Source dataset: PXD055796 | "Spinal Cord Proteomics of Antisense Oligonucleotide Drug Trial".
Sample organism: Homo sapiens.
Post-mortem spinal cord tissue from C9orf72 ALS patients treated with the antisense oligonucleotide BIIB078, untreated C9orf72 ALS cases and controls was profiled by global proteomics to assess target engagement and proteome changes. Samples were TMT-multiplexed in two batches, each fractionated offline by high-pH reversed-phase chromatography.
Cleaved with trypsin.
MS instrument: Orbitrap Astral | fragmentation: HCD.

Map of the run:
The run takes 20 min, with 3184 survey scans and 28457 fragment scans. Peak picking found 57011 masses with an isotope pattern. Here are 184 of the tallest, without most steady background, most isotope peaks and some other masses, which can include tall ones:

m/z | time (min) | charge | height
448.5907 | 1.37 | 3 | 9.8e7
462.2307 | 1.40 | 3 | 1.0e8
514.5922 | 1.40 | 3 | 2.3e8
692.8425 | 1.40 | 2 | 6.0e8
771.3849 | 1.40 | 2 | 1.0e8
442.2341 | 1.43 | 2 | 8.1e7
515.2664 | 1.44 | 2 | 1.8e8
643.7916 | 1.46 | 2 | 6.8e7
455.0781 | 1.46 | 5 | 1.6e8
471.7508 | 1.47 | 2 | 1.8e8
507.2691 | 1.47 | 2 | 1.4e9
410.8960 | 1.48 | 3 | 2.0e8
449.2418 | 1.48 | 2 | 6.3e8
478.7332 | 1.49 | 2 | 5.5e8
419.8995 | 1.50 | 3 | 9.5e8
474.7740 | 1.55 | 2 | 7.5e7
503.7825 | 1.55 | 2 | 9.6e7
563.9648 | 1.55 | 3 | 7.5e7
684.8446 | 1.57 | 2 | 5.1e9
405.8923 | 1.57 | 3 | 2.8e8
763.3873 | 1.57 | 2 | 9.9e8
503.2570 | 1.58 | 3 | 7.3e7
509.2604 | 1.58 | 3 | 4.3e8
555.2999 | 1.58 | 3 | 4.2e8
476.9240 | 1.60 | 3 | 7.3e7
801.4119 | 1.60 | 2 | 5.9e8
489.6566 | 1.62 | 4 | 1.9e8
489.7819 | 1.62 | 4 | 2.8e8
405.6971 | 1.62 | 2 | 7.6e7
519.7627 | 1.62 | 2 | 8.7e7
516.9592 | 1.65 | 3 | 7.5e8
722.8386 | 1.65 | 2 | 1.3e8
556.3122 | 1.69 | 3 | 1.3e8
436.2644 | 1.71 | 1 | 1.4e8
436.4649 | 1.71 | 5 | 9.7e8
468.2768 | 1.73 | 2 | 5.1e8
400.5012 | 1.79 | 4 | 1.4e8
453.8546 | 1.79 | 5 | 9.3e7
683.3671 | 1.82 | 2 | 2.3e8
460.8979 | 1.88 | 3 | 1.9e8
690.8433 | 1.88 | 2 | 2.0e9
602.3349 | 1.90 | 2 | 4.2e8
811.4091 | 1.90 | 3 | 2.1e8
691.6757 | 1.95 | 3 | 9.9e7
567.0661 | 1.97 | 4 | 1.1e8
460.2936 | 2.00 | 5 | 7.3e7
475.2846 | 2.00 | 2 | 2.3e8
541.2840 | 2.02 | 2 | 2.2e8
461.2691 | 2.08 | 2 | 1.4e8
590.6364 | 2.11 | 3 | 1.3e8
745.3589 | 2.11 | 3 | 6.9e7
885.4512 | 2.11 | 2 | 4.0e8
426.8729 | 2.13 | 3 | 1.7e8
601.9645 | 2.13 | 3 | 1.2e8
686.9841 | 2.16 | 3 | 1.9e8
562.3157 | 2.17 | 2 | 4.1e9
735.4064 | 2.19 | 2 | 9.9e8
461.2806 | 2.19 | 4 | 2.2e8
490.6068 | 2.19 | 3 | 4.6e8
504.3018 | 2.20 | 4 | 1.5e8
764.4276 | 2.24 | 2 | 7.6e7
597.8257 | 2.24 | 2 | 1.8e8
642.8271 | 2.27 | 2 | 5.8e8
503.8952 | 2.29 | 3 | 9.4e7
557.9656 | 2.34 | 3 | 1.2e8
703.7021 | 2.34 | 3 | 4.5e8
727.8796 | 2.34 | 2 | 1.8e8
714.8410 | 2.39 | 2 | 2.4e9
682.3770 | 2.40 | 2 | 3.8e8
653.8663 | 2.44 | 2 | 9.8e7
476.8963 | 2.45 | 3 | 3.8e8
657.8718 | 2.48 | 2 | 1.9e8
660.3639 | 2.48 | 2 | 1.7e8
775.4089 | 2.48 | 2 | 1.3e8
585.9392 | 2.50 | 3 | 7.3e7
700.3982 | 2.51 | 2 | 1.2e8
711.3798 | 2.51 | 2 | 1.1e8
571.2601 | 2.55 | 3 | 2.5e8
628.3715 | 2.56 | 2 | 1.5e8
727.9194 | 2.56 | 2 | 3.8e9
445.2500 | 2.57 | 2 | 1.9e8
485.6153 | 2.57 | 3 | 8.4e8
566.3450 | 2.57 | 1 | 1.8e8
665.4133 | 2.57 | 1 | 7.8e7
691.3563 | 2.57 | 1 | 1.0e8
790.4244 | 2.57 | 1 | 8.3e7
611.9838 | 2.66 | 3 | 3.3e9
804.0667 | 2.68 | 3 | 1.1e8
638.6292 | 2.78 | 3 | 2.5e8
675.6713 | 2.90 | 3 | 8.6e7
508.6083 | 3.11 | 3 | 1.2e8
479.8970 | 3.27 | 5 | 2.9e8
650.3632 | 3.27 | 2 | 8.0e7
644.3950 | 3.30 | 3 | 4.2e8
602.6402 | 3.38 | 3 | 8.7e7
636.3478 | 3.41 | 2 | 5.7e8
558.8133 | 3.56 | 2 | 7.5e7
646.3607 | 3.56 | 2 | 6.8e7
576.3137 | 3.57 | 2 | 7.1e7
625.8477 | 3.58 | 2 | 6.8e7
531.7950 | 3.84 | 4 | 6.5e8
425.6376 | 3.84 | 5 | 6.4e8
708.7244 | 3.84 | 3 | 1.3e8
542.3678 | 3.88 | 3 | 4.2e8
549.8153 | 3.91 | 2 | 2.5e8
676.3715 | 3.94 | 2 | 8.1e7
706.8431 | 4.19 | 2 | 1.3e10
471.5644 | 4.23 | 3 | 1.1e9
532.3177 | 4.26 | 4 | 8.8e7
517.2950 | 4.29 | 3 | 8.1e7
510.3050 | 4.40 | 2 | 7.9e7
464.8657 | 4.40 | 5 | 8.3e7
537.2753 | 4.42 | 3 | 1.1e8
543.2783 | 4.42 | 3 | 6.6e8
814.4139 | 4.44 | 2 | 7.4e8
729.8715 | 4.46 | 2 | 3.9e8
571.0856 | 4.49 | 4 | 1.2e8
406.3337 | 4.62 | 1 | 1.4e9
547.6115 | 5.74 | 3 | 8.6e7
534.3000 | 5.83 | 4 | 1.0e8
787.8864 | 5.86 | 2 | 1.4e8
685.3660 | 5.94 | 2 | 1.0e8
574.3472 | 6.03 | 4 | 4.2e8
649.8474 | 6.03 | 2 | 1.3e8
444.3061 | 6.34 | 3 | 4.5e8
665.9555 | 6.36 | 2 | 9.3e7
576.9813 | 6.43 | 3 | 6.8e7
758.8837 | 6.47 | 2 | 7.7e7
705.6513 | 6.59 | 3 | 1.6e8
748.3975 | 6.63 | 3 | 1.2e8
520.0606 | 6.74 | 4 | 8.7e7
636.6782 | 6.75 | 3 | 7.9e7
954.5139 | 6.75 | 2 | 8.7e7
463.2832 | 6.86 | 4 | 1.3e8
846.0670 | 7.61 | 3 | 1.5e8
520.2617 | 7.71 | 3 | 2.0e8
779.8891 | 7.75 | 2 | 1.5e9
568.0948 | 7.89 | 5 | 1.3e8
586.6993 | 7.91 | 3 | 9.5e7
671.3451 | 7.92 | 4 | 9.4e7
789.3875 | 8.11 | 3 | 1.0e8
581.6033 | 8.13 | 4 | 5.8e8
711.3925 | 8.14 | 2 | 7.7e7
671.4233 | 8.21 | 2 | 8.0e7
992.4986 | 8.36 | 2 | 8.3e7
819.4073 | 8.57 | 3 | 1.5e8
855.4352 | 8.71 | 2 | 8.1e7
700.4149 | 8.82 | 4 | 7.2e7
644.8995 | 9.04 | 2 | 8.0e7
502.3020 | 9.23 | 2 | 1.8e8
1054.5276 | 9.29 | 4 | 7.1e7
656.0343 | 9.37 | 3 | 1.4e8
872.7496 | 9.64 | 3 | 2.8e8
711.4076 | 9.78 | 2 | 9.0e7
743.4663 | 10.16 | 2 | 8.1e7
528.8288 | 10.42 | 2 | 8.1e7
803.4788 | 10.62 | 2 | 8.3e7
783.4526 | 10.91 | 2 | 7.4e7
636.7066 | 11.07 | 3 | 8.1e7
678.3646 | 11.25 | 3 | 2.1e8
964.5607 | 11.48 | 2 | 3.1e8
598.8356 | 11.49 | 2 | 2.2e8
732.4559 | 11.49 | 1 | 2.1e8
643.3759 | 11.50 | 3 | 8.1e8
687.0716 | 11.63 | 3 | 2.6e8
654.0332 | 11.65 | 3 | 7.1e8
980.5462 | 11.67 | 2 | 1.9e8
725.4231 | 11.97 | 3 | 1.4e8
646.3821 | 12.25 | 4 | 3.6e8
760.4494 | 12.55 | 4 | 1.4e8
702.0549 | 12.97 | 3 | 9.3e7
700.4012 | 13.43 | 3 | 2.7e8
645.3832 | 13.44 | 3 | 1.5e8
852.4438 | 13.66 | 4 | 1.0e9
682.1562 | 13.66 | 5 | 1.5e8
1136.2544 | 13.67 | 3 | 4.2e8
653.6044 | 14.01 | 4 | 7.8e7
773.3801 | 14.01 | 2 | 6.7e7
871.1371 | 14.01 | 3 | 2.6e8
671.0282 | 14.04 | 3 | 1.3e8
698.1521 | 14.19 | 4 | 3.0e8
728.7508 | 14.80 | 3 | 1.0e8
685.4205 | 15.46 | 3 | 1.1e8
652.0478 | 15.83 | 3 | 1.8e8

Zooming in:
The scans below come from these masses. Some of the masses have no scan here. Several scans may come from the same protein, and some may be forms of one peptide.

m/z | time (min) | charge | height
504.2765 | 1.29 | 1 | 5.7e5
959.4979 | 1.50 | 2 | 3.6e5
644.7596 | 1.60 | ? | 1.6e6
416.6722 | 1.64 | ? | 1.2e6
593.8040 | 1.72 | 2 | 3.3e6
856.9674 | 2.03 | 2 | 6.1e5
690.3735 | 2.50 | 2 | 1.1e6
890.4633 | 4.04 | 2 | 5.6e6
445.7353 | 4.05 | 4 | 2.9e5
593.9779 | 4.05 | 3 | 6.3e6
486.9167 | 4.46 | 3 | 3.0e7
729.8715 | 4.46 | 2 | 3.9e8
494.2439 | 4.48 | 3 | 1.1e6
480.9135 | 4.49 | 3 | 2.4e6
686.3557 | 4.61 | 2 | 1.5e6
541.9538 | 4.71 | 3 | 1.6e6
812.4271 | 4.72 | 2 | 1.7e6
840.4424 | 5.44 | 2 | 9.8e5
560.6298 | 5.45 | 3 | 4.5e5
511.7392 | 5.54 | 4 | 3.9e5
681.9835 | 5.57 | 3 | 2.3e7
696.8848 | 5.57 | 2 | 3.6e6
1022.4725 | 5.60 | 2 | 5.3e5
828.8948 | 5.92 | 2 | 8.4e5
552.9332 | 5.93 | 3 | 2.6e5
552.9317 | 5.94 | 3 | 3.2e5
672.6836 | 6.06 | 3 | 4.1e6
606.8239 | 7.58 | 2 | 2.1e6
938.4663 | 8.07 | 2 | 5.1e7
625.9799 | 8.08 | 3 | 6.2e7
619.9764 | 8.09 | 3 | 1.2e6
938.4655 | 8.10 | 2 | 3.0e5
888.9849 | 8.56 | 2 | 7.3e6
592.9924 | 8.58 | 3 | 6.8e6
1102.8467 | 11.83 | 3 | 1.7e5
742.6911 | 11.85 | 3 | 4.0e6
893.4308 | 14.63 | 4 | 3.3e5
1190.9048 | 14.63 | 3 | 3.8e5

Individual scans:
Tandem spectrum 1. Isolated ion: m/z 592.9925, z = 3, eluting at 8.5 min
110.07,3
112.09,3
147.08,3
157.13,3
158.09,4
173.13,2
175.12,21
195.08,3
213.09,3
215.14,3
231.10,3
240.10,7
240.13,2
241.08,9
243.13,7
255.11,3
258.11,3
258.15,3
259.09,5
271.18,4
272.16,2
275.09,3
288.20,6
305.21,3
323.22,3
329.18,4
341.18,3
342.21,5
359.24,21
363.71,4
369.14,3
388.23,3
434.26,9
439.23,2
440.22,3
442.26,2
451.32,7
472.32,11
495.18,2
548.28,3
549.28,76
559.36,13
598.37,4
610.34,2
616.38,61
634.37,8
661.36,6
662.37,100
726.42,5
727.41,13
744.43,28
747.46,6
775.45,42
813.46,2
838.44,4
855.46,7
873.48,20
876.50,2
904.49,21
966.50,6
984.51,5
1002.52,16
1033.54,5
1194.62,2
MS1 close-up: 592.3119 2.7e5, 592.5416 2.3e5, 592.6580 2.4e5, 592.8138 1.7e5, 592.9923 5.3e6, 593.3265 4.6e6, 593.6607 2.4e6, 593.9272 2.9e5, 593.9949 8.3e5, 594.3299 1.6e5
Peptide call: (+304.21)-EN(+0.98)LLEEQGSIALR
Reliability: almost certain
From: Spectrin alpha chain, non-erythrocytic 1 (SPTAN1, Q13813)
What each peak is:
* 112.09 = immonium R-17
* 158.09 = y1-17
* 175.12 = y1
* 215.14 = internal LE-28
* 231.10 = internal EE-28
* 240.10 = internal EQ-18
* 240.13 = internal GSI-18
* 241.08 = internal EE-18
* 243.13 = internal LE
* 258.11 = internal EQ
* 258.15 = internal GSI
* 259.09 = internal EE
* 271.18 = y2-17
* 272.16 = internal SIA
* 288.20 = y2
* 305.21 = whole tag
* 329.18 = internal GSIA
* 342.21 = y3-17
* 359.24 = y3
* 363.71 = y7-18^2
* 434.26 = b1
* 472.32 = y4
* 549.28 = b2
* 559.36 = y5
* 598.37 = y6-18
* 616.38 = y6
* 634.37 = a3
* 662.37 = b3
* 726.42 = y7-18
* 727.41 = y7-17
* 744.43 = y7
* 747.46 = a4
* 775.45 = b4
* 855.46 = y8-18
* 873.48 = y8
* 876.50 = a5
* 904.49 = b5
* 984.51 = y9-18
* 1002.52 = y9
* 1033.54 = b6

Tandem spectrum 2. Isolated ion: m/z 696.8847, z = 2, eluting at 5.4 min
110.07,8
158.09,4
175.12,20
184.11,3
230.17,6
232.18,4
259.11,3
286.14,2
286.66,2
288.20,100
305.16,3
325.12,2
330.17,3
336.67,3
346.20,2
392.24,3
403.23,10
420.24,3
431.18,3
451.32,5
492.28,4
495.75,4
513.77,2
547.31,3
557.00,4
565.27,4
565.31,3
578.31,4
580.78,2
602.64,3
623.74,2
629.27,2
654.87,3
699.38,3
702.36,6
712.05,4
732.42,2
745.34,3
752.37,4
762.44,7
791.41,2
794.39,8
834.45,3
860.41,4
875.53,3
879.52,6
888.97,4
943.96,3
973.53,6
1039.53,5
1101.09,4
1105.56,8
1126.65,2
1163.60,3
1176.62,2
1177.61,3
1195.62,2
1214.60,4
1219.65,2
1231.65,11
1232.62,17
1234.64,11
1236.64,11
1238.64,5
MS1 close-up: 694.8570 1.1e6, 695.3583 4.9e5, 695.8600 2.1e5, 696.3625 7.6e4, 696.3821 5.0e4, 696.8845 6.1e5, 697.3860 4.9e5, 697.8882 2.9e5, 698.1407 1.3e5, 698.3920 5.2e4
Peptide call: (+304.21)-SGEIAIDDIR
Reliability: almost certain
From: Neuropilin-2 (NRP2, O60462)
What each peak is:
* 158.09 = y1-17
* 175.12 = y1
* 288.20 = y2
* 392.24 = b1
* 403.23 = y3
* 578.31 = b3
* 762.44 = b5
* 1105.56 = b8

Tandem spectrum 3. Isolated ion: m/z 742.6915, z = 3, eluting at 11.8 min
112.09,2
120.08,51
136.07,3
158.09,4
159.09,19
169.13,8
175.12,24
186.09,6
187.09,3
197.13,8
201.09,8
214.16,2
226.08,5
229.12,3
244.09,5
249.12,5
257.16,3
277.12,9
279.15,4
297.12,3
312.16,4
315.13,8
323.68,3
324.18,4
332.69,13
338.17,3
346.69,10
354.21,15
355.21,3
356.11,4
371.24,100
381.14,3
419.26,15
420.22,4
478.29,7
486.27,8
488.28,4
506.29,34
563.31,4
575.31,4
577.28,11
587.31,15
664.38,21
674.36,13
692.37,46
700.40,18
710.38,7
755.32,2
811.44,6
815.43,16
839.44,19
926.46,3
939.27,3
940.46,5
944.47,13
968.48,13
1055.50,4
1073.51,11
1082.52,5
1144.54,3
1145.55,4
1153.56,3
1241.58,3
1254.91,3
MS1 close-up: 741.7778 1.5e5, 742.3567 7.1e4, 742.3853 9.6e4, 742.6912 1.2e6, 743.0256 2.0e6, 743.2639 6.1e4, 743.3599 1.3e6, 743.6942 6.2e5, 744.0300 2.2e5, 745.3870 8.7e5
Peptide call: (+304.21)-NSWFENAEEDLTDPVR
Reliability: almost certain
From: Spectrin alpha chain, non-erythrocytic 1 (SPTAN1, Q13813)
What each peak is:
* 112.09 = immonium R-17
* 120.08 = immonium F
* 158.09 = y1-17
* 159.09 = immonium W
* 169.13 = internal PV-28
* 175.12 = y1
* 186.09 = internal NA
* 197.13 = internal PV
* 201.09 = internal AE
* 226.08 = internal EN-18
* 229.12 = internal DL
* 244.09 = internal EN
* 249.12 = internal FE-28
* 257.16 = y2-17
* 277.12 = internal FE
* 297.12 = internal ENA-18
* 312.16 = internal DPV
* 315.13 = internal ENA
* 354.21 = y3-17
* 371.24 = y3
* 419.26 = b1
* 478.29 = a2
* 486.27 = y4
* 488.28 = b2-18
* 506.29 = b2
* 587.31 = y5
* 664.38 = a3
* 674.36 = b3-18
* 692.37 = b3
* 700.40 = y6
* 811.44 = a4
* 815.43 = y7
* 839.44 = b4
* 926.46 = y8-18
* 944.47 = y8
* 968.48 = b5
* 1055.50 = y9-18
* 1073.51 = y9
* 1082.52 = b6
* 1144.54 = y10
* 1145.55 = y10 M+1
* 1153.56 = b7

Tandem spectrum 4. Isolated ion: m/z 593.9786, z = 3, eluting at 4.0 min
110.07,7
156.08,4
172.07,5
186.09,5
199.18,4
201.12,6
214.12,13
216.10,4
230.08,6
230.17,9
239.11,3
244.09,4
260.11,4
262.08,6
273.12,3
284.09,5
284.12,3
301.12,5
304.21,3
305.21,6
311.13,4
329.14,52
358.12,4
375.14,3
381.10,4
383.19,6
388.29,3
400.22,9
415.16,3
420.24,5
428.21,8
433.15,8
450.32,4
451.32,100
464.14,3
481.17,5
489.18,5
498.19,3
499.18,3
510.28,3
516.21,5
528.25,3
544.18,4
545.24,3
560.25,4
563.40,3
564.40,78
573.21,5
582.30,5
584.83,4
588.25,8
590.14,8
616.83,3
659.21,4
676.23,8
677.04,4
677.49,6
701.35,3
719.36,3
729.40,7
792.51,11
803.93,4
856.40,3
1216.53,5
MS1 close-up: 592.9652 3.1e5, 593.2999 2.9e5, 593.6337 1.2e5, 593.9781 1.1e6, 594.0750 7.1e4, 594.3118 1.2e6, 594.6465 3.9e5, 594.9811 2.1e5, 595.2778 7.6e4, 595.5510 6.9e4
Peptide call: VNDVC(+57.02)TNGQDLIK(+304.21)
Reliability: almost certain
From: Spectrin alpha chain, non-erythrocytic 1 (SPTAN1, Q13813)
What each peak is:
* 172.07 = internal NG
* 186.09 = internal GQ
* 214.12 = b2
* 216.10 = internal TN
* 230.08 = internal ND
* 244.09 = internal QD
* 260.11 = internal VC(+57.02)
* 262.08 = internal C(+57.02)T
* 273.12 = internal TNG
* 301.12 = internal GQD
* 305.21 = whole tag
* 311.13 = b3-18
* 329.14 = b3
* 375.14 = internal DVC(+57.02)
* 400.22 = a4
* 428.21 = b4
* 433.15 = internal C(+57.02)TNG
* 451.32 = y1
* 560.25 = a5
* 564.40 = y2
* 588.25 = b5
* 677.49 = y3
* 792.51 = y4
* 1216.53 = b11

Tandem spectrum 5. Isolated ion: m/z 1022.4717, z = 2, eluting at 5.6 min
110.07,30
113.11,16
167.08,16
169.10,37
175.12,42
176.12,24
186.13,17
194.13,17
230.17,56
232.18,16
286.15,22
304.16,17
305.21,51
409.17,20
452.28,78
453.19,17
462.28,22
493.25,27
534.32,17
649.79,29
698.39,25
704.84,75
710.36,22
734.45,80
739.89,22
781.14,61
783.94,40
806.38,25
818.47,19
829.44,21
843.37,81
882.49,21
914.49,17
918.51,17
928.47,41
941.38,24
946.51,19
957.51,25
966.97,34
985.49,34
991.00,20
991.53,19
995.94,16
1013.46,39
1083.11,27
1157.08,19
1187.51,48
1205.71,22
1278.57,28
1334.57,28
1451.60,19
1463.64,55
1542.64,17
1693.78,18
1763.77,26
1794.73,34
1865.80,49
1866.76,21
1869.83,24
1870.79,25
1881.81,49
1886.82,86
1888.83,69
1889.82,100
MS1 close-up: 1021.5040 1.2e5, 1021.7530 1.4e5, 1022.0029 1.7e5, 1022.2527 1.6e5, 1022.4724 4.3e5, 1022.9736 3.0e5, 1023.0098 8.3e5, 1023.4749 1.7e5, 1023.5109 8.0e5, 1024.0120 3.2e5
Peptide call: (+304.21)-FEEFQTDMAAHEER
Reliability: almost certain
From: Spectrin alpha chain, non-erythrocytic 1 (SPTAN1, Q13813)
What each peak is:
* 110.07 = immonium H
* 175.12 = y1
* 286.15 = y2-18
* 304.16 = y2
* 305.21 = whole tag
* 452.28 = b1
* 710.36 = b3
* 806.38 = b11^2
* 843.37 = y7
* 941.38 = y8-17
* 985.49 = b5
* 1013.46 = precursor-18^2
* 1187.51 = y10
* 1334.57 = y11
* 1869.83 = b13

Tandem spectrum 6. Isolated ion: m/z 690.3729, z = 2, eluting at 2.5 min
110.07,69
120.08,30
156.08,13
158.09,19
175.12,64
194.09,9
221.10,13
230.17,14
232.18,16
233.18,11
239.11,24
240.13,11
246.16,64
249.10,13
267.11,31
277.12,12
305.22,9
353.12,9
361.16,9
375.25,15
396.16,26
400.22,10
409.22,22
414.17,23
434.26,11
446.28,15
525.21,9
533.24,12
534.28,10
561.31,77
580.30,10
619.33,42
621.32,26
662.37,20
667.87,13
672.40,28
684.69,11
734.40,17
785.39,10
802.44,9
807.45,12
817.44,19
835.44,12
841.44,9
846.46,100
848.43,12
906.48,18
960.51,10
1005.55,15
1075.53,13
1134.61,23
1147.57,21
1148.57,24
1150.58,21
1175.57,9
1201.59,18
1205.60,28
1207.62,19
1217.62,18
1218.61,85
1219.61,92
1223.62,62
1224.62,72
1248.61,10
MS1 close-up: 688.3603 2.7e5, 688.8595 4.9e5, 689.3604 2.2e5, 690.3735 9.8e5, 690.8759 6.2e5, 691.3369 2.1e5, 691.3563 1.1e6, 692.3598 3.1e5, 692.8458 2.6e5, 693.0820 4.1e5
Peptide call: (+304.21)-GGDSITAVEAR
Reliability: almost certain
From: Neuropilin-2 (NRP2, O60462)
What each peak is:
* 158.09 = y1-17
* 175.12 = y1
* 246.16 = y2
* 305.22 = whole tag
* 534.28 = b3
* 621.32 = b4
* 734.40 = b5
* 807.45 = a6
* 817.44 = b6-18
* 835.44 = b6
* 846.46 = y8
* 906.48 = b7
* 1005.55 = b8

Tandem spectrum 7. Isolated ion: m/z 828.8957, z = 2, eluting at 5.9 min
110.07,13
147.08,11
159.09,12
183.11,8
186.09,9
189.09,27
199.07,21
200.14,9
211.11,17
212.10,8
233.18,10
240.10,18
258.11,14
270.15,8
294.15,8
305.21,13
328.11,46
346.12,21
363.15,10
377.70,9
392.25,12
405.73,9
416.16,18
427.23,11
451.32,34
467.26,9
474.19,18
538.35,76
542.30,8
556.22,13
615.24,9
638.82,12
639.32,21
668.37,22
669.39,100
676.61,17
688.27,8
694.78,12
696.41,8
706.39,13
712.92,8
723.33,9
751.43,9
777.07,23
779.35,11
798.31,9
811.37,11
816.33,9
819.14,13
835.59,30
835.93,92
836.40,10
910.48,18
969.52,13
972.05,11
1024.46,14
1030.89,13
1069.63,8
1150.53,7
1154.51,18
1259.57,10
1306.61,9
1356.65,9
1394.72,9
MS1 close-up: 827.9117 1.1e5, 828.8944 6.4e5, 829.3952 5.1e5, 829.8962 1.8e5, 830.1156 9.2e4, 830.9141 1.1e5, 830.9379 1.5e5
Peptide call: DTEQVDNWMSK(+304.21)
Reliability: almost certain
From: Spectrin alpha chain, non-erythrocytic 1 (SPTAN1, Q13813)
What each peak is:
* 159.09 = immonium W
* 189.09 = a2
* 199.07 = b2-18
* 305.21 = whole tag
* 328.11 = b3-18
* 346.12 = b3
* 416.16 = internal DNW
* 451.32 = y1
* 474.19 = b4
* 538.35 = y2
* 556.22 = b5-17
* 669.39 = y3
* 688.27 = b6
* 969.52 = y5

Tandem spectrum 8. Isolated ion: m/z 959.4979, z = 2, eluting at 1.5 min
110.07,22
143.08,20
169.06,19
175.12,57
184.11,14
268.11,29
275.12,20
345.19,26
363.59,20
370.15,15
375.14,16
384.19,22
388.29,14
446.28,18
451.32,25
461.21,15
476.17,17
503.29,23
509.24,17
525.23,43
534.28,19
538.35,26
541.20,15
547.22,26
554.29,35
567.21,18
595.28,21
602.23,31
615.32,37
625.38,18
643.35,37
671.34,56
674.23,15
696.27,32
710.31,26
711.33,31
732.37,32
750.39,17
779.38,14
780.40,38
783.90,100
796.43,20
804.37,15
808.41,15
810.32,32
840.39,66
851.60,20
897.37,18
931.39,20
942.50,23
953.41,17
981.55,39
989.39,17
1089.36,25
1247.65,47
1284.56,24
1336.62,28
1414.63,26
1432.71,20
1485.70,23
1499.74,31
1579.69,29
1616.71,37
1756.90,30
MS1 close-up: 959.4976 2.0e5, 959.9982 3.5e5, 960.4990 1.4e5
Peptide call: (+304.21)-NN(+0.98)HHEENISSK(+304.21)
Reliability: more likely than not
Other contenders: (+304.21)-N(+0.98)NHHEENISSK(+304.21) (less likely)
These differ only in where the modification sits.
From: Spectrin alpha chain, non-erythrocytic 1 (SPTAN1, Q13813)
What each peak is for the first candidate:
* 110.07 = immonium H
* 451.32 = y1
* 525.23 = b6-17^2
* 534.28 = b2
* 538.35 = y2
* 615.32 = y8-18^2
* 625.38 = y3
* 643.35 = a3
* 671.34 = b3
* 780.40 = a4
* 808.41 = b4
* 981.55 = y6
* 1247.65 = y8
* 1499.74 = y10

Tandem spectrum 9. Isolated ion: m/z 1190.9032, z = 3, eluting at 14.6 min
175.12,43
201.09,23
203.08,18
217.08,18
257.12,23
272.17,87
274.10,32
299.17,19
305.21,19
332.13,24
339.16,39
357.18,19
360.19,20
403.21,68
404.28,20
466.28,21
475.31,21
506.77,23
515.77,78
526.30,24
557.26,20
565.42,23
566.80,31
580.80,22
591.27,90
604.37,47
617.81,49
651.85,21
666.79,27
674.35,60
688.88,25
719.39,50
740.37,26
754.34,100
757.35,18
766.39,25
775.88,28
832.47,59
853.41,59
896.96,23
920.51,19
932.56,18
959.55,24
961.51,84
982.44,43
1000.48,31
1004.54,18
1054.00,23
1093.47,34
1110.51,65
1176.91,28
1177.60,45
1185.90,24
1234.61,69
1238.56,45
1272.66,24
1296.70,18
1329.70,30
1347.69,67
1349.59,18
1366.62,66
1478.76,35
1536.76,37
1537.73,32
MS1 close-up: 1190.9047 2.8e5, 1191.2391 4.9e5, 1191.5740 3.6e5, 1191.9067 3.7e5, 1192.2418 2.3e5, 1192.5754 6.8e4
Peptide call: (+304.21)-VAEDLESEGLMAEEVQAVQQQEVYGMMPR
Reliability: almost certain
From: Spectrin alpha chain, non-erythrocytic 1 (SPTAN1, Q13813)
What each peak is:
* 175.12 = y1
* 201.09 = internal AE
* 203.08 = internal MA
* 217.08 = internal ES
* 257.12 = internal QQ
* 272.17 = y2
* 274.10 = internal SEG
* 299.17 = internal VQA
* 305.21 = whole tag
* 339.16 = internal EVQ-18
* 357.18 = internal EVQ
* 403.21 = y3
* 404.28 = b1
* 475.31 = b2
* 591.27 = y5
* 604.37 = b3
* 719.39 = b4
* 754.34 = y6
* 832.47 = b5
* 853.41 = y7
* 961.51 = b6
* 982.44 = y8
* 1093.47 = y9-17
* 1110.51 = y9
* 1177.60 = b8
* 1234.61 = b9
* 1238.56 = y10
* 1329.70 = b10-18
* 1347.69 = b10
* 1349.59 = y11-17
* 1366.62 = y11
* 1478.76 = b11
* 1536.76 = y13

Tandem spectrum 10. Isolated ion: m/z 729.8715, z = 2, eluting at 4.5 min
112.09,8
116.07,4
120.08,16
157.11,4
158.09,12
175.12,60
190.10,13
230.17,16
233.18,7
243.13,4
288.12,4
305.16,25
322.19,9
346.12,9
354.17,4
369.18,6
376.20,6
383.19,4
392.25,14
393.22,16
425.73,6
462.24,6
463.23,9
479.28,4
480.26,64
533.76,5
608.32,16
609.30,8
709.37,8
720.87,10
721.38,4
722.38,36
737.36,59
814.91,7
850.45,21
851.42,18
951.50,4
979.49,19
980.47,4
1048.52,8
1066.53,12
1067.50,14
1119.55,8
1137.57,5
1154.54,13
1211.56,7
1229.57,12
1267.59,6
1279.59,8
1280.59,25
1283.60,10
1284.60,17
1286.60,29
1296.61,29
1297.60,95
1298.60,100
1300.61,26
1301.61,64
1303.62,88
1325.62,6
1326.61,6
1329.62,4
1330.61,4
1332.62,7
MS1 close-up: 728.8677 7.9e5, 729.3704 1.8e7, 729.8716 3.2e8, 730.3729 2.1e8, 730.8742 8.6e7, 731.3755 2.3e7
Peptide call: (+304.21)-SSEEIESAFR
Reliability: almost certain
From: Spectrin alpha chain, non-erythrocytic 1 (SPTAN1, Q13813)
What each peak is:
* 112.09 = immonium R-17
* 120.08 = immonium F
* 157.11 = y1-18
* 158.09 = y1-17
* 175.12 = y1
* 243.13 = internal EI
* 305.16 = y2-17
* 322.19 = y2
* 346.12 = internal SEE
* 376.20 = y3-17
* 392.25 = b1
* 393.22 = y3
* 462.24 = y4-18
* 463.23 = y4-17
* 479.28 = b2
* 480.26 = y4
* 608.32 = b3
* 609.30 = y5
* 709.37 = a4
* 720.87 = precursor-18^2
* 722.38 = y6
* 737.36 = b4
* 850.45 = b5
* 851.42 = y7
* 951.50 = a6
* 979.49 = b6
* 980.47 = y8
* 1048.52 = b7-18
* 1066.53 = b7
* 1067.50 = y9
* 1119.55 = b8-18
* 1137.57 = b8

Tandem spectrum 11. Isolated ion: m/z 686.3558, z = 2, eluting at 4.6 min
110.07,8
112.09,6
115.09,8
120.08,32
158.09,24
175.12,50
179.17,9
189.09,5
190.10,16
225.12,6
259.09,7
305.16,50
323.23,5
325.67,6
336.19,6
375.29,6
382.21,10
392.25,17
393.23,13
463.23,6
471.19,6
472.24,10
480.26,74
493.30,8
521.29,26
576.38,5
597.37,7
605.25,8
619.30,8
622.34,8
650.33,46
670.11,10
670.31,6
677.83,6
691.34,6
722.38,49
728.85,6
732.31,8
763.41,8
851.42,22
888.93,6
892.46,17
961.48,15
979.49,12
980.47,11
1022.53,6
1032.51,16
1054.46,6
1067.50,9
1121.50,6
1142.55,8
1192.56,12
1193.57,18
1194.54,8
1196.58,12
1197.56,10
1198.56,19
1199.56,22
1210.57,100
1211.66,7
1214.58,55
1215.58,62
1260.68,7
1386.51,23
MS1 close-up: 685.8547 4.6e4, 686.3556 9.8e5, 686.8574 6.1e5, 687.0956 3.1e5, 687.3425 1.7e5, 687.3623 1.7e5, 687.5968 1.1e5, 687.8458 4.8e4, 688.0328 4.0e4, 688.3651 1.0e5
Relative to scan 10, the neutral mass is about 87.03 Da lighter. Recurring here: that scan's b1, y1, y3, y4, y6, y7 and y8. Shifted by that mass: that scan's b3 to 521.29 (b2 here), b4 to 650.33 (b3 here), b5 to 763.41 (b4 here), b6 to 892.46 (b5 here), b7 to 979.49 (b6 here).
Peptide call: (+304.21)-SEEIESAFR
Reliability: almost certain
From: Spectrin alpha chain, non-erythrocytic 1 (SPTAN1, Q13813)
What each peak is:
* 112.09 = immonium R-17
* 120.08 = immonium F
* 158.09 = y1-17
* 175.12 = y1
* 259.09 = internal EE
* 392.25 = b1
* 393.23 = y3
* 463.23 = y4-17
* 480.26 = y4
* 493.30 = a2
* 521.29 = b2
* 622.34 = a3
* 650.33 = b3
* 677.83 = precursor-17^2
* 722.38 = y6
* 763.41 = b4
* 851.42 = y7
* 892.46 = b5
* 961.48 = b6-18
* 979.49 = b6
* 980.47 = y8
* 1032.51 = b7-18

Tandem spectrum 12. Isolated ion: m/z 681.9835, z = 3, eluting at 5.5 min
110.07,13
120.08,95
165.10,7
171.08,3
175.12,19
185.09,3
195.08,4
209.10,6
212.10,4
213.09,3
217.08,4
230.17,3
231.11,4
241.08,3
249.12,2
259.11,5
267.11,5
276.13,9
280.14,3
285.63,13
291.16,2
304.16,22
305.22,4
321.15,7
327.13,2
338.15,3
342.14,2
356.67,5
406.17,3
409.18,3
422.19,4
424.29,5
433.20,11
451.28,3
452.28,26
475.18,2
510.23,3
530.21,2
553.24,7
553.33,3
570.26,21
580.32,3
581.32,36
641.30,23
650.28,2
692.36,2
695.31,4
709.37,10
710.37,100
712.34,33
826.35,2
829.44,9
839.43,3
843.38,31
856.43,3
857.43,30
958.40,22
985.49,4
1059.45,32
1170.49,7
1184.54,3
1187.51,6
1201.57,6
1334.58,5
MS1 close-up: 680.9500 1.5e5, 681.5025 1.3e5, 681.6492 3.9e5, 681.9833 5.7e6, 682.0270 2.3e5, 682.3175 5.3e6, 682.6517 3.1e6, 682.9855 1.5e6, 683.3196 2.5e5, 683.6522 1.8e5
Same neutral mass as scan 5, in a different charge state and at about the same time. Recurring here: scan 5's b1, b3, b5, y1, y2, y7, y10 and y11.
Peptide call: (+304.21)-FEEFQTDMAAHEER
Reliability: almost certain
From: Spectrin alpha chain, non-erythrocytic 1 (SPTAN1, Q13813)
What each peak is:
* 110.07 = immonium H
* 120.08 = immonium F
* 175.12 = y1
* 209.10 = internal AH
* 217.08 = internal TD
* 267.11 = internal HE
* 276.13 = internal FQ
* 280.14 = internal AAH
* 285.63 = y4^2
* 304.16 = y2
* 305.22 = whole tag
* 321.15 = y5^2
* 338.15 = internal AHE
* 356.67 = y6^2
* 409.18 = internal AAHE
* 422.19 = y7^2
* 424.29 = a1
* 433.20 = y3
* 452.28 = b1
* 553.24 = y4-17
* 553.33 = a2
* 570.26 = y4
* 581.32 = b2
* 641.30 = y5
* 692.36 = b3-18
* 695.31 = y6-17
* 710.37 = b3
* 712.34 = y6
* 826.35 = y7-17
* 829.44 = a4
* 839.43 = b4-18
* 843.38 = y7
* 857.43 = b4
* 958.40 = y8
* 985.49 = b5
* 1059.45 = y9
* 1170.49 = y10-17
* 1184.54 = b7-17
* 1187.51 = y10
* 1201.57 = b7
* 1334.58 = y11

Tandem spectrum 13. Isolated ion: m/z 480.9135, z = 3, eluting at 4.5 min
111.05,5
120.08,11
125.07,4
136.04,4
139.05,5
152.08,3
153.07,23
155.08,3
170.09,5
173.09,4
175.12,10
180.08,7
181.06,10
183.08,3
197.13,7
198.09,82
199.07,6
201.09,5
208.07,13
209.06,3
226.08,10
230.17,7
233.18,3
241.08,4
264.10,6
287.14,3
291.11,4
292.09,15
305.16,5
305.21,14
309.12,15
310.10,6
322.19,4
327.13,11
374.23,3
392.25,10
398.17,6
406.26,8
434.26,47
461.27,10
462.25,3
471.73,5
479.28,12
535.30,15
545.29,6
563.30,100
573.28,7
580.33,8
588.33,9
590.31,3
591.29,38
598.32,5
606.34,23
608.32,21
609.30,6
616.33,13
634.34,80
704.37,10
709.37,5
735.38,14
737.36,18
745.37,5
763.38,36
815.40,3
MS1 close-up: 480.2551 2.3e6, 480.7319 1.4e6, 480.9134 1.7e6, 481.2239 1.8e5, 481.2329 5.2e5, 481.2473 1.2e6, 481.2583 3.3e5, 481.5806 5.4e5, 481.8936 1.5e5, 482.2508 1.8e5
Relative to scan 10, this peptide measures about 18.01 Da lighter. Recurring here: scan 10's b1, b2, b3, b4, y1 and y2. Moved by the same mass: that scan's y4 to 462.25, y5 to 591.29, y6 to 704.37.
Peptide call: (+304.21)-SSEEIES(-18.01)AFR
Reliability: more likely than not
Other contenders: (+304.21)-SSEEIE(-18.01)SAFR (less likely)
These differ only in where the modification sits.
From: Spectrin alpha chain, non-erythrocytic 1 (SPTAN1, Q13813)
What each peak is for the first candidate:
* 120.08 = immonium F
* 175.12 = y1
* 287.14 = y5-18^2
* 305.16 = y2-17
* 305.21 = whole tag
* 322.19 = y2
* 392.25 = b1
* 461.27 = b2-18
* 462.25 = y4
* 479.28 = b2
* 573.28 = y5-18
* 580.33 = a3
* 590.31 = b3-18
* 591.29 = y5
* 608.32 = b3
* 704.37 = y6
* 709.37 = a4
* 737.36 = b4
* 815.40 = y7-18

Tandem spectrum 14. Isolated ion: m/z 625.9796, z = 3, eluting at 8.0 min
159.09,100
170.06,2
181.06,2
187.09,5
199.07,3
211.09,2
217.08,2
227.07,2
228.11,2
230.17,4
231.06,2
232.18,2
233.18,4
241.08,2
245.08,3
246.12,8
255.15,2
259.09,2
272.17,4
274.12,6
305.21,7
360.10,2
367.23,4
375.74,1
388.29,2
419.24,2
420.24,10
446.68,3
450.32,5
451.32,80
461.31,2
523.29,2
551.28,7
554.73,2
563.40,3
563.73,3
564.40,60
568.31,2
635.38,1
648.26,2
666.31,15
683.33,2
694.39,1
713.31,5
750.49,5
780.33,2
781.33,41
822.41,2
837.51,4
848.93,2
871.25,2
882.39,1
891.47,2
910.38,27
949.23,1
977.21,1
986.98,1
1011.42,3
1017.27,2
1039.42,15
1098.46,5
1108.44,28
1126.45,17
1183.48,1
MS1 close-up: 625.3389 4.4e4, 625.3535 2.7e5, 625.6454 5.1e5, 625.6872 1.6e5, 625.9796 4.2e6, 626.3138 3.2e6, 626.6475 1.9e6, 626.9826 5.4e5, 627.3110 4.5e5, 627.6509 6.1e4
Peptide call: (+304.21)-DMDDEESWIK(+304.21)
Reliability: almost certain
From: Spectrin alpha chain, non-erythrocytic 1 (SPTAN1, Q13813)
What each peak is:
* 159.09 = immonium W
* 199.07 = internal ES-18
* 217.08 = internal ES
* 227.07 = internal DE-18
* 231.06 = internal DD
* 241.08 = internal EE-18
* 245.08 = internal DE
* 246.12 = internal SW-28
* 259.09 = internal EE
* 274.12 = internal SW
* 305.21 = whole tag
* 360.10 = internal DDE
* 367.23 = y3-17^2
* 375.74 = y3^2
* 420.24 = b1
* 451.32 = y1
* 523.29 = a2
* 551.28 = b2
* 564.40 = y2
* 666.31 = b3
* 750.49 = y3
* 781.33 = b4
* 837.51 = y4
* 882.39 = a5
* 910.38 = b5
* 1011.42 = a6
* 1039.42 = b6
* 1098.46 = a7
* 1108.44 = b7-18
* 1126.45 = b7

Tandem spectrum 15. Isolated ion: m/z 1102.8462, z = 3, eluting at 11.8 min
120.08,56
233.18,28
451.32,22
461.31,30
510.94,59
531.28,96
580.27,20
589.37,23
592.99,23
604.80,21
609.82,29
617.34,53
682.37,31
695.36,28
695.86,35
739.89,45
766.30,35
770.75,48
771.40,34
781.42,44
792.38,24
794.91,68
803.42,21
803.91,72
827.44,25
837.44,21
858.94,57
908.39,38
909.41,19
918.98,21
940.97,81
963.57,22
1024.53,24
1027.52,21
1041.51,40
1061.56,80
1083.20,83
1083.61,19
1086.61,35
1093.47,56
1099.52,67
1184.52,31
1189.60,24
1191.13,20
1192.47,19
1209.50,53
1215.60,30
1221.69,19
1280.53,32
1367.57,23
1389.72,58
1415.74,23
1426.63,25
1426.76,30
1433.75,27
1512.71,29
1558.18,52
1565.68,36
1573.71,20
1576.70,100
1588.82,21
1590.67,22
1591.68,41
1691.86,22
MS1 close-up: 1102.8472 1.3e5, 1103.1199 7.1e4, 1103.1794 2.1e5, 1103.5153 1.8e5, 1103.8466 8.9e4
Peptide call: (+304.21)-RQDLEDSLQAQQYFADAN(+0.98)EAESWMR
Reliability: about even
From: Spectrin alpha chain, non-erythrocytic 1 (SPTAN1, Q13813), if the peptide is right
What each peak is:
* 120.08 = immonium F
* 461.31 = b1
* 531.28 = b6^2
* 589.37 = b2
* 695.36 = b9^2
* 695.86 = b9^2 M+1
* 794.91 = b11^2
* 858.94 = b12^2
* 908.39 = y7
* 1061.56 = b6
* 1192.47 = y10-17
* 1209.50 = y10
* 1280.53 = y11
* 1389.72 = b9
* 1558.18 = b24-17^2
* 1588.82 = b11
* 1590.67 = y13
* 1591.68 = y13 M+1

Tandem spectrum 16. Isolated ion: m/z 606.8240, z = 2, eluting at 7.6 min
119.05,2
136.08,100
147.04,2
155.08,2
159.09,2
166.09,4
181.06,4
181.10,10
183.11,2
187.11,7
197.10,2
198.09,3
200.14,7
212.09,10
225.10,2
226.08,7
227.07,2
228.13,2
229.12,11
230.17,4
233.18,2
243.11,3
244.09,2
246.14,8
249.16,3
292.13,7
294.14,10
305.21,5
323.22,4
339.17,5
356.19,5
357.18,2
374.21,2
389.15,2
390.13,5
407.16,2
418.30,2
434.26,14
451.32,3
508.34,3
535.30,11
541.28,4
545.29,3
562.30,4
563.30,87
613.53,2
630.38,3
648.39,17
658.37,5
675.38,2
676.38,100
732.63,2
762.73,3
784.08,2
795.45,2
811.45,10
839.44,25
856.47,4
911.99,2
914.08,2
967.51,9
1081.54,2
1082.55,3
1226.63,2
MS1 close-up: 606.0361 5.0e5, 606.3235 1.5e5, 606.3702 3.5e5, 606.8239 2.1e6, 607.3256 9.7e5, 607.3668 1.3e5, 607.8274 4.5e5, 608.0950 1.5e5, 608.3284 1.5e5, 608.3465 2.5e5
Peptide call: (+304.21)-EELYQNL
Reliability: almost certain
From: Spectrin alpha chain, non-erythrocytic 1 (SPTAN1, Q13813)
What each peak is:
* 136.08 = immonium Y
* 228.13 = y2-18
* 229.12 = y2-17
* 243.11 = internal QN
* 246.14 = y2
* 292.13 = internal YQ
* 305.21 = whole tag
* 356.19 = y3-18
* 357.18 = y3-17
* 374.21 = y3
* 434.26 = b1
* 535.30 = a2
* 545.29 = b2-18
* 563.30 = b2
* 648.39 = a3
* 658.37 = b3-18
* 676.38 = b3
* 811.45 = a4
* 839.44 = b4
* 967.51 = b5
* 1081.54 = b6

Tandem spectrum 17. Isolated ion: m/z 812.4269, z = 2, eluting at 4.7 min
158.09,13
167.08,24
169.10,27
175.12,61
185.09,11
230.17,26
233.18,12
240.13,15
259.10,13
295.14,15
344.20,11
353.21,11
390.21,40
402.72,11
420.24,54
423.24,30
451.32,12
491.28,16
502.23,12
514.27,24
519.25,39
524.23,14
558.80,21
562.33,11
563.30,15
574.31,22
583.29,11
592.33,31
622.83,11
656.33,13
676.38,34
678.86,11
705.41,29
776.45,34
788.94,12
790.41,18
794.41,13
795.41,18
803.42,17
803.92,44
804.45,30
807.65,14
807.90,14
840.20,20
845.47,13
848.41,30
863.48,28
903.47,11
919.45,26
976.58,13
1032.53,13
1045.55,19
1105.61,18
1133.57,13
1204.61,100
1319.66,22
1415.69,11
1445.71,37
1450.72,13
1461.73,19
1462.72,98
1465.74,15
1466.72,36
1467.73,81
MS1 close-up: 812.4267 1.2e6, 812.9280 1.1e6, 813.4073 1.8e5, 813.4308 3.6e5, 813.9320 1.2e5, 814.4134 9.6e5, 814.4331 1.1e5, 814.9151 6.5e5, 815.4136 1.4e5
Peptide call: (+304.21)-DATIASLEETNR
Reliability: almost certain
From: Rho-associated protein kinase 2 (ROCK2, O75116)
What each peak is:
* 158.09 = y1-17
* 175.12 = y1
* 390.21 = y3
* 420.24 = b1
* 491.28 = b2
* 502.23 = y4-17
* 519.25 = y4
* 574.31 = b3-18
* 592.33 = b3
* 705.41 = b4
* 776.45 = b5
* 803.42 = precursor-18^2
* 803.92 = precursor-17^2
* 845.47 = b6-18
* 848.41 = y7
* 863.48 = b6
* 919.45 = y8
* 976.58 = b7
* 1032.53 = y9
* 1105.61 = b8
* 1133.57 = y10
* 1204.61 = y11

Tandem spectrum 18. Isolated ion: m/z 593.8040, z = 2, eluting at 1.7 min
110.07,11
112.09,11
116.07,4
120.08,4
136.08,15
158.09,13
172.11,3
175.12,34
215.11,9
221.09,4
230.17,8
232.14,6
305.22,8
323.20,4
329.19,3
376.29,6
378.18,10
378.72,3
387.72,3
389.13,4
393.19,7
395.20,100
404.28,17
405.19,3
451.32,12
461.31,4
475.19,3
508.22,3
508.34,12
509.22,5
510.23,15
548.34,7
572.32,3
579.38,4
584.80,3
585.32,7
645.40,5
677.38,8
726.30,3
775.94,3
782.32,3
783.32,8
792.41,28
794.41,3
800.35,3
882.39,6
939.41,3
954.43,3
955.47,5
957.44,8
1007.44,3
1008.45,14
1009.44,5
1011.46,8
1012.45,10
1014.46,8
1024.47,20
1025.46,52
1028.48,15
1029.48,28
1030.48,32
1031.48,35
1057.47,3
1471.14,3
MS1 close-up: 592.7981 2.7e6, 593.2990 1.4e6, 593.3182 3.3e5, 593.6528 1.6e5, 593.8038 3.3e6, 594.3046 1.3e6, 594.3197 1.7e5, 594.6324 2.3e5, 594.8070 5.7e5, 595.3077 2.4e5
Peptide call: (+304.21)-VGSEDYGR
Reliability: almost certain
From: Spectrin alpha chain, non-erythrocytic 1 (SPTAN1, Q13813)
What each peak is:
* 112.09 = immonium R-17
* 136.08 = immonium Y
* 158.09 = y1-17
* 175.12 = y1
* 215.11 = y2-17
* 232.14 = y2
* 305.22 = whole tag
* 376.29 = a1
* 378.18 = y3-17
* 389.13 = internal GSED
* 395.20 = y3
* 404.28 = b1
* 461.31 = b2
* 510.23 = y4
* 548.34 = b3
* 584.80 = precursor-18^2
* 677.38 = b4
* 726.30 = y6
* 783.32 = y7
* 792.41 = b5
* 955.47 = b6

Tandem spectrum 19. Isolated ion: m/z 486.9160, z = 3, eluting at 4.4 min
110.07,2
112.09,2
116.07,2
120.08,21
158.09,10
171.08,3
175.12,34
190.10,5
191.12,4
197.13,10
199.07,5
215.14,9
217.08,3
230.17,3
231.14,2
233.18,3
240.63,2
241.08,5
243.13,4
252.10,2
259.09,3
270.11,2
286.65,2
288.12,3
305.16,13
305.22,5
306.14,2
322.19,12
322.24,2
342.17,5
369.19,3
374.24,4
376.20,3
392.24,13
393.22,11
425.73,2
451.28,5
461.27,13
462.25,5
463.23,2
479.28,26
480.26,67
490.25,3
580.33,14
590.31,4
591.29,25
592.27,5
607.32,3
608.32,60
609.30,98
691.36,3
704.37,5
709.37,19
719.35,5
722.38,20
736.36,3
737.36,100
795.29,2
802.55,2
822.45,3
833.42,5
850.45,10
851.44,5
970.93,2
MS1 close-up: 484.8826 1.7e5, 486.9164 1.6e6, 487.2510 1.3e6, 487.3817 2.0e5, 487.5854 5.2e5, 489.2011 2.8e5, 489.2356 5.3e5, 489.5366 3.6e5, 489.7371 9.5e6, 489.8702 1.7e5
Same neutral mass as scan 10, at another charge and at about the same time. The peaks in common include that scan's b4, b5, y1, y2, y3, y4, y5 and y6.
Peptide call: (+304.21)-SSEEIESAFR
Reliability: almost certain
From: Spectrin alpha chain, non-erythrocytic 1 (SPTAN1, Q13813)
What each peak is:
* 112.09 = immonium R-17
* 120.08 = immonium F
* 158.09 = y1-17
* 175.12 = y1
* 199.07 = internal SE-18
* 215.14 = internal EI-28
* 217.08 = internal SE
* 240.63 = y4^2
* 241.08 = internal EE-18
* 243.13 = internal EI
* 259.09 = internal EE
* 270.11 = internal ESA-18
* 288.12 = internal ESA
* 305.16 = y2-17
* 305.22 = whole tag
* 306.14 = internal SAF
* 322.19 = y2
* 392.24 = b1
* 393.22 = y3
* 451.28 = a2
* 461.27 = b2-18
* 462.25 = y4-18
* 463.23 = y4-17
* 479.28 = b2
* 480.26 = y4
* 580.33 = a3
* 590.31 = b3-18
* 591.29 = y5-18
* 592.27 = y5-17
* 608.32 = b3
* 609.30 = y5
* 704.37 = y6-18
* 709.37 = a4
* 719.35 = b4-18
* 722.38 = y6
* 737.36 = b4
* 822.45 = a5
* 833.42 = y7-18
* 850.45 = b5

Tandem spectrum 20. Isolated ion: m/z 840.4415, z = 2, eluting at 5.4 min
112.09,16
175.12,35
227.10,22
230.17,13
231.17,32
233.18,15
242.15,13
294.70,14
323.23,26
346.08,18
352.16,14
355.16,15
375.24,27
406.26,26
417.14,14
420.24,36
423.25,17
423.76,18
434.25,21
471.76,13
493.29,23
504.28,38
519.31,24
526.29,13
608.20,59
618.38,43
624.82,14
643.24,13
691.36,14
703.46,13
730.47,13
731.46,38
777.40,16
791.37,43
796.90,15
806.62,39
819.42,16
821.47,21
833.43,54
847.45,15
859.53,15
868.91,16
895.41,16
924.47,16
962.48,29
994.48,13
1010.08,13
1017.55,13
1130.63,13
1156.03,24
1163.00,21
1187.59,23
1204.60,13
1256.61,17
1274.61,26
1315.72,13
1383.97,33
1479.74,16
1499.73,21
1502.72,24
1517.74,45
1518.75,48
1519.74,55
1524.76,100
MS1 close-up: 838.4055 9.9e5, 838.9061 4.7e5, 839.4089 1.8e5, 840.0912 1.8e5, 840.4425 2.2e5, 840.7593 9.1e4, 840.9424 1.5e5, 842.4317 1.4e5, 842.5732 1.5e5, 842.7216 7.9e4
Peptide call: (+304.21)-TSPQELSEELSR
Reliability: almost certain
From: E3 ubiquitin-protein ligase NEDD4-like (NEDD4L, Q96PU5)
What each peak is:
* 112.09 = immonium R-17
* 175.12 = y1
* 352.16 = y6-17^2
* 355.16 = internal PQE
* 375.24 = y3
* 406.26 = b1
* 493.29 = b2
* 504.28 = y4
* 833.43 = y7
* 847.45 = b5
* 962.48 = y8
* 1187.59 = y10
* 1256.61 = y11-18
* 1274.61 = y11

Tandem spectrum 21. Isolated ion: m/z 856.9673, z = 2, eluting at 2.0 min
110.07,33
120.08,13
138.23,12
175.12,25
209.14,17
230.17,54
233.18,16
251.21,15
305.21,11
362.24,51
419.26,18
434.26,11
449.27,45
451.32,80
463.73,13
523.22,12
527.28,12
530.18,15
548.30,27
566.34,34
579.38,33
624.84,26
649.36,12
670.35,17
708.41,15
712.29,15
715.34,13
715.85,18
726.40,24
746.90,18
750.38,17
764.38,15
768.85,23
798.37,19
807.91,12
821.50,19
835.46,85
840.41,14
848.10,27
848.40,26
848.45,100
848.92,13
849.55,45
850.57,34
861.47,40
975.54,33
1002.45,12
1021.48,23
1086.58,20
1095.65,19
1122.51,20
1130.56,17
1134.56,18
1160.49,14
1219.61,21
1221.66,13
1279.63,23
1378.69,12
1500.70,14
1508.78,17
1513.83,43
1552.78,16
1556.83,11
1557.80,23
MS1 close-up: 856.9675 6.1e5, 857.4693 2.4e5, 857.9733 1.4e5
Peptide call: (+304.21)-NEESQEIQK(+304.21)
Reliability: almost certain
From: Rho-associated protein kinase 2 (ROCK2, O75116)
What each peak is:
* 305.21 = whole tag
* 419.26 = b1
* 451.32 = y1
* 548.30 = b2
* 579.38 = y2
* 764.38 = b4
* 821.50 = y4
* 848.45 = precursor-17^2
* 1021.48 = b6
* 1134.56 = b7

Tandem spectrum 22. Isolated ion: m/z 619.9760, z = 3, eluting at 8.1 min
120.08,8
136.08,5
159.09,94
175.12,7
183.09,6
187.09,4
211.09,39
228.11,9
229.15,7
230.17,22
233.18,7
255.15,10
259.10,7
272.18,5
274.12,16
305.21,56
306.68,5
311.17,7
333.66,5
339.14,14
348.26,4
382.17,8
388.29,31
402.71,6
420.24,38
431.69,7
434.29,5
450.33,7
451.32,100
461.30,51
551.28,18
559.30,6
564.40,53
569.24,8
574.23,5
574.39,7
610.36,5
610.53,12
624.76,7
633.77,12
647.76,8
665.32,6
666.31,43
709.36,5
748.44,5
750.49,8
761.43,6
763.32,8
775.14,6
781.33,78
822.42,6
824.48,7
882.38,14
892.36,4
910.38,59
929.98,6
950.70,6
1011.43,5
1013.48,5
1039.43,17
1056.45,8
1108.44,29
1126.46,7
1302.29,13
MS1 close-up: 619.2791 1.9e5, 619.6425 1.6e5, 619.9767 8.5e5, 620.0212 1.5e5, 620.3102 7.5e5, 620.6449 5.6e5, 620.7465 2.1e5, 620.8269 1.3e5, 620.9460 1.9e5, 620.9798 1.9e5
Peptide call: none found

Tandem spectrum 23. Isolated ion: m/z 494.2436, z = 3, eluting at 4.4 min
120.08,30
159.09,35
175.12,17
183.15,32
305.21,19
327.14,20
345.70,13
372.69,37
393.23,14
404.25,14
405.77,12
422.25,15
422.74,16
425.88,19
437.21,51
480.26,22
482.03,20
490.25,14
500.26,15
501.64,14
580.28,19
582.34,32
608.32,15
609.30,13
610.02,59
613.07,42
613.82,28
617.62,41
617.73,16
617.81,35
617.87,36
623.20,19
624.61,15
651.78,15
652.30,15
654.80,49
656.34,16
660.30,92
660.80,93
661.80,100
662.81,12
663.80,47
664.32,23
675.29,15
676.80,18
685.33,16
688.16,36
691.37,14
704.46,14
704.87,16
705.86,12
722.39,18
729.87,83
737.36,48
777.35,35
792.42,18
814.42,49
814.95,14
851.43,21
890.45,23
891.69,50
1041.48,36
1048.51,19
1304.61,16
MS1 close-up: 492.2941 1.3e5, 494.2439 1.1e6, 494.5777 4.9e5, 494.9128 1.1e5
Peptide call: (+304.21)-SSEEIESAFR with a sodium ion in place of a proton (+21.982 Da) (unlocalised)
Reliability: less likely
From: Spectrin alpha chain, non-erythrocytic 1 (SPTAN1, Q13813), if the peptide is right
What each peak is:
* 120.08 = immonium F
* 175.12 = y1
* 305.21 = whole tag
* 372.69 = y6^2
* 437.21 = y7^2
* 480.26 = y4
* 608.32 = b3
* 737.36 = b4

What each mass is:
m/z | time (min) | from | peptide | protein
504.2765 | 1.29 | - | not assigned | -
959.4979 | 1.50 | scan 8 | (+304.21)-NN(+0.98)HHEENISSK(+304.21) (site uncertain) | SPTAN1
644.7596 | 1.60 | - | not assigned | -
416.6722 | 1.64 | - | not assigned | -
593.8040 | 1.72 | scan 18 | (+304.21)-VGSEDYGR | SPTAN1
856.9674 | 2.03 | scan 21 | (+304.21)-NEESQEIQK(+304.21) | ROCK2
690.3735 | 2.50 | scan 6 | (+304.21)-GGDSITAVEAR | NRP2
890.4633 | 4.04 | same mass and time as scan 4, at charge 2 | VNDVC(+57.02)TNGQDLIK(+304.21) | SPTAN1
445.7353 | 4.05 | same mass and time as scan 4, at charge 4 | VNDVC(+57.02)TNGQDLIK(+304.21) | SPTAN1
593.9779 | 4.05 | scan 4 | VNDVC(+57.02)TNGQDLIK(+304.21) | SPTAN1
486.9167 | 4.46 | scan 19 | (+304.21)-SSEEIESAFR | SPTAN1
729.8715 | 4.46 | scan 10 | (+304.21)-SSEEIESAFR | SPTAN1
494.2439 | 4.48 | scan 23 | (+304.21)-SSEEIESAFR with a sodium ion in place of a proton (+21.982 Da); the site is not settled (only a guess) | SPTAN1, if the peptide is right
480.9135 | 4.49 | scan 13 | (+304.21)-SSEEIES(-18.01)AFR (site uncertain) | SPTAN1
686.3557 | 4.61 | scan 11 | (+304.21)-SEEIESAFR | SPTAN1
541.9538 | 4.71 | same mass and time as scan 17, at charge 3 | (+304.21)-DATIASLEETNR | ROCK2
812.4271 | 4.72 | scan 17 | (+304.21)-DATIASLEETNR | ROCK2
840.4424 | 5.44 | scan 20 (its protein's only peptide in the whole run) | (+304.21)-TSPQELSEELSR | NEDD4L (rests on one peptide)
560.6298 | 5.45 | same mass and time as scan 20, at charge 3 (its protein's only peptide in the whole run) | (+304.21)-TSPQELSEELSR | NEDD4L (rests on one peptide)
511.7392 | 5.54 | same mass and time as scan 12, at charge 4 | (+304.21)-FEEFQTDMAAHEER | SPTAN1
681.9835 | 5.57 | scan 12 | (+304.21)-FEEFQTDMAAHEER | SPTAN1
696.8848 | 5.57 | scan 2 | (+304.21)-SGEIAIDDIR | NRP2
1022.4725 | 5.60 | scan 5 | (+304.21)-FEEFQTDMAAHEER | SPTAN1
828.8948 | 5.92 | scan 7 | DTEQVDNWMSK(+304.21) | SPTAN1
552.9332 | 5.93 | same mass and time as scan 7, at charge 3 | DTEQVDNWMSK(+304.21) | SPTAN1
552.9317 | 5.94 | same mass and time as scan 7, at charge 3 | DTEQVDNWMSK(+304.21) | SPTAN1
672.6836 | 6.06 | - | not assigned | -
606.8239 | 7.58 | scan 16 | (+304.21)-EELYQNL | SPTAN1
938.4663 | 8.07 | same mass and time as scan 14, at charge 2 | (+304.21)-DMDDEESWIK(+304.21) | SPTAN1
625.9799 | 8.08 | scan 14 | (+304.21)-DMDDEESWIK(+304.21) | SPTAN1
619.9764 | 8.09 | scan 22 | not assigned | -
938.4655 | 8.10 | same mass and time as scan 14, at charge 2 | (+304.21)-DMDDEESWIK(+304.21) | SPTAN1
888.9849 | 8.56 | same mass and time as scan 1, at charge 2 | (+304.21)-EN(+0.98)LLEEQGSIALR | SPTAN1
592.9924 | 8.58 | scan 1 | (+304.21)-EN(+0.98)LLEEQGSIALR | SPTAN1
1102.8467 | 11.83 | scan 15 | (+304.21)-RQDLEDSLQAQQYFADAN(+0.98)EAESWMR (uncertain) | SPTAN1, if the peptide is right
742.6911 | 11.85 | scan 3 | (+304.21)-NSWFENAEEDLTDPVR | SPTAN1
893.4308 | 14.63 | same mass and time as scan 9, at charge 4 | (+304.21)-VAEDLESEGLMAEEVQAVQQQEVYGMMPR | SPTAN1
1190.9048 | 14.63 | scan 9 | (+304.21)-VAEDLESEGLMAEEVQAVQQQEVYGMMPR | SPTAN1

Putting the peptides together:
- Scans 1, 3, 4, 5, 7, 8, 9, 10, 11, 12, 13, 14, 16, 18 and 19: 12 peptides of Spectrin alpha chain, non-erythrocytic 1 (SPTAN1, Q13813). These scans cover residues 191-204, 475-485, 1033-1045, 1153-1181, 1772-1781, 1787-1794, 1926-1938, 1940-1950, 2104-2119, 2405-2414 and 2427-2433 of its 2472 residues. Scans 15 and 23 may belong here too.
- Scans 2 and 6: 2 peptides of Neuropilin-2 (NRP2, O60462). These scans cover residues 508-518 and 781-790 of its 931 residues.
- Scans 17 and 21: 2 peptides of Rho-associated protein kinase 2 (ROCK2, O75116). These scans cover residues 439-447 and 965-976 of its 1388 residues.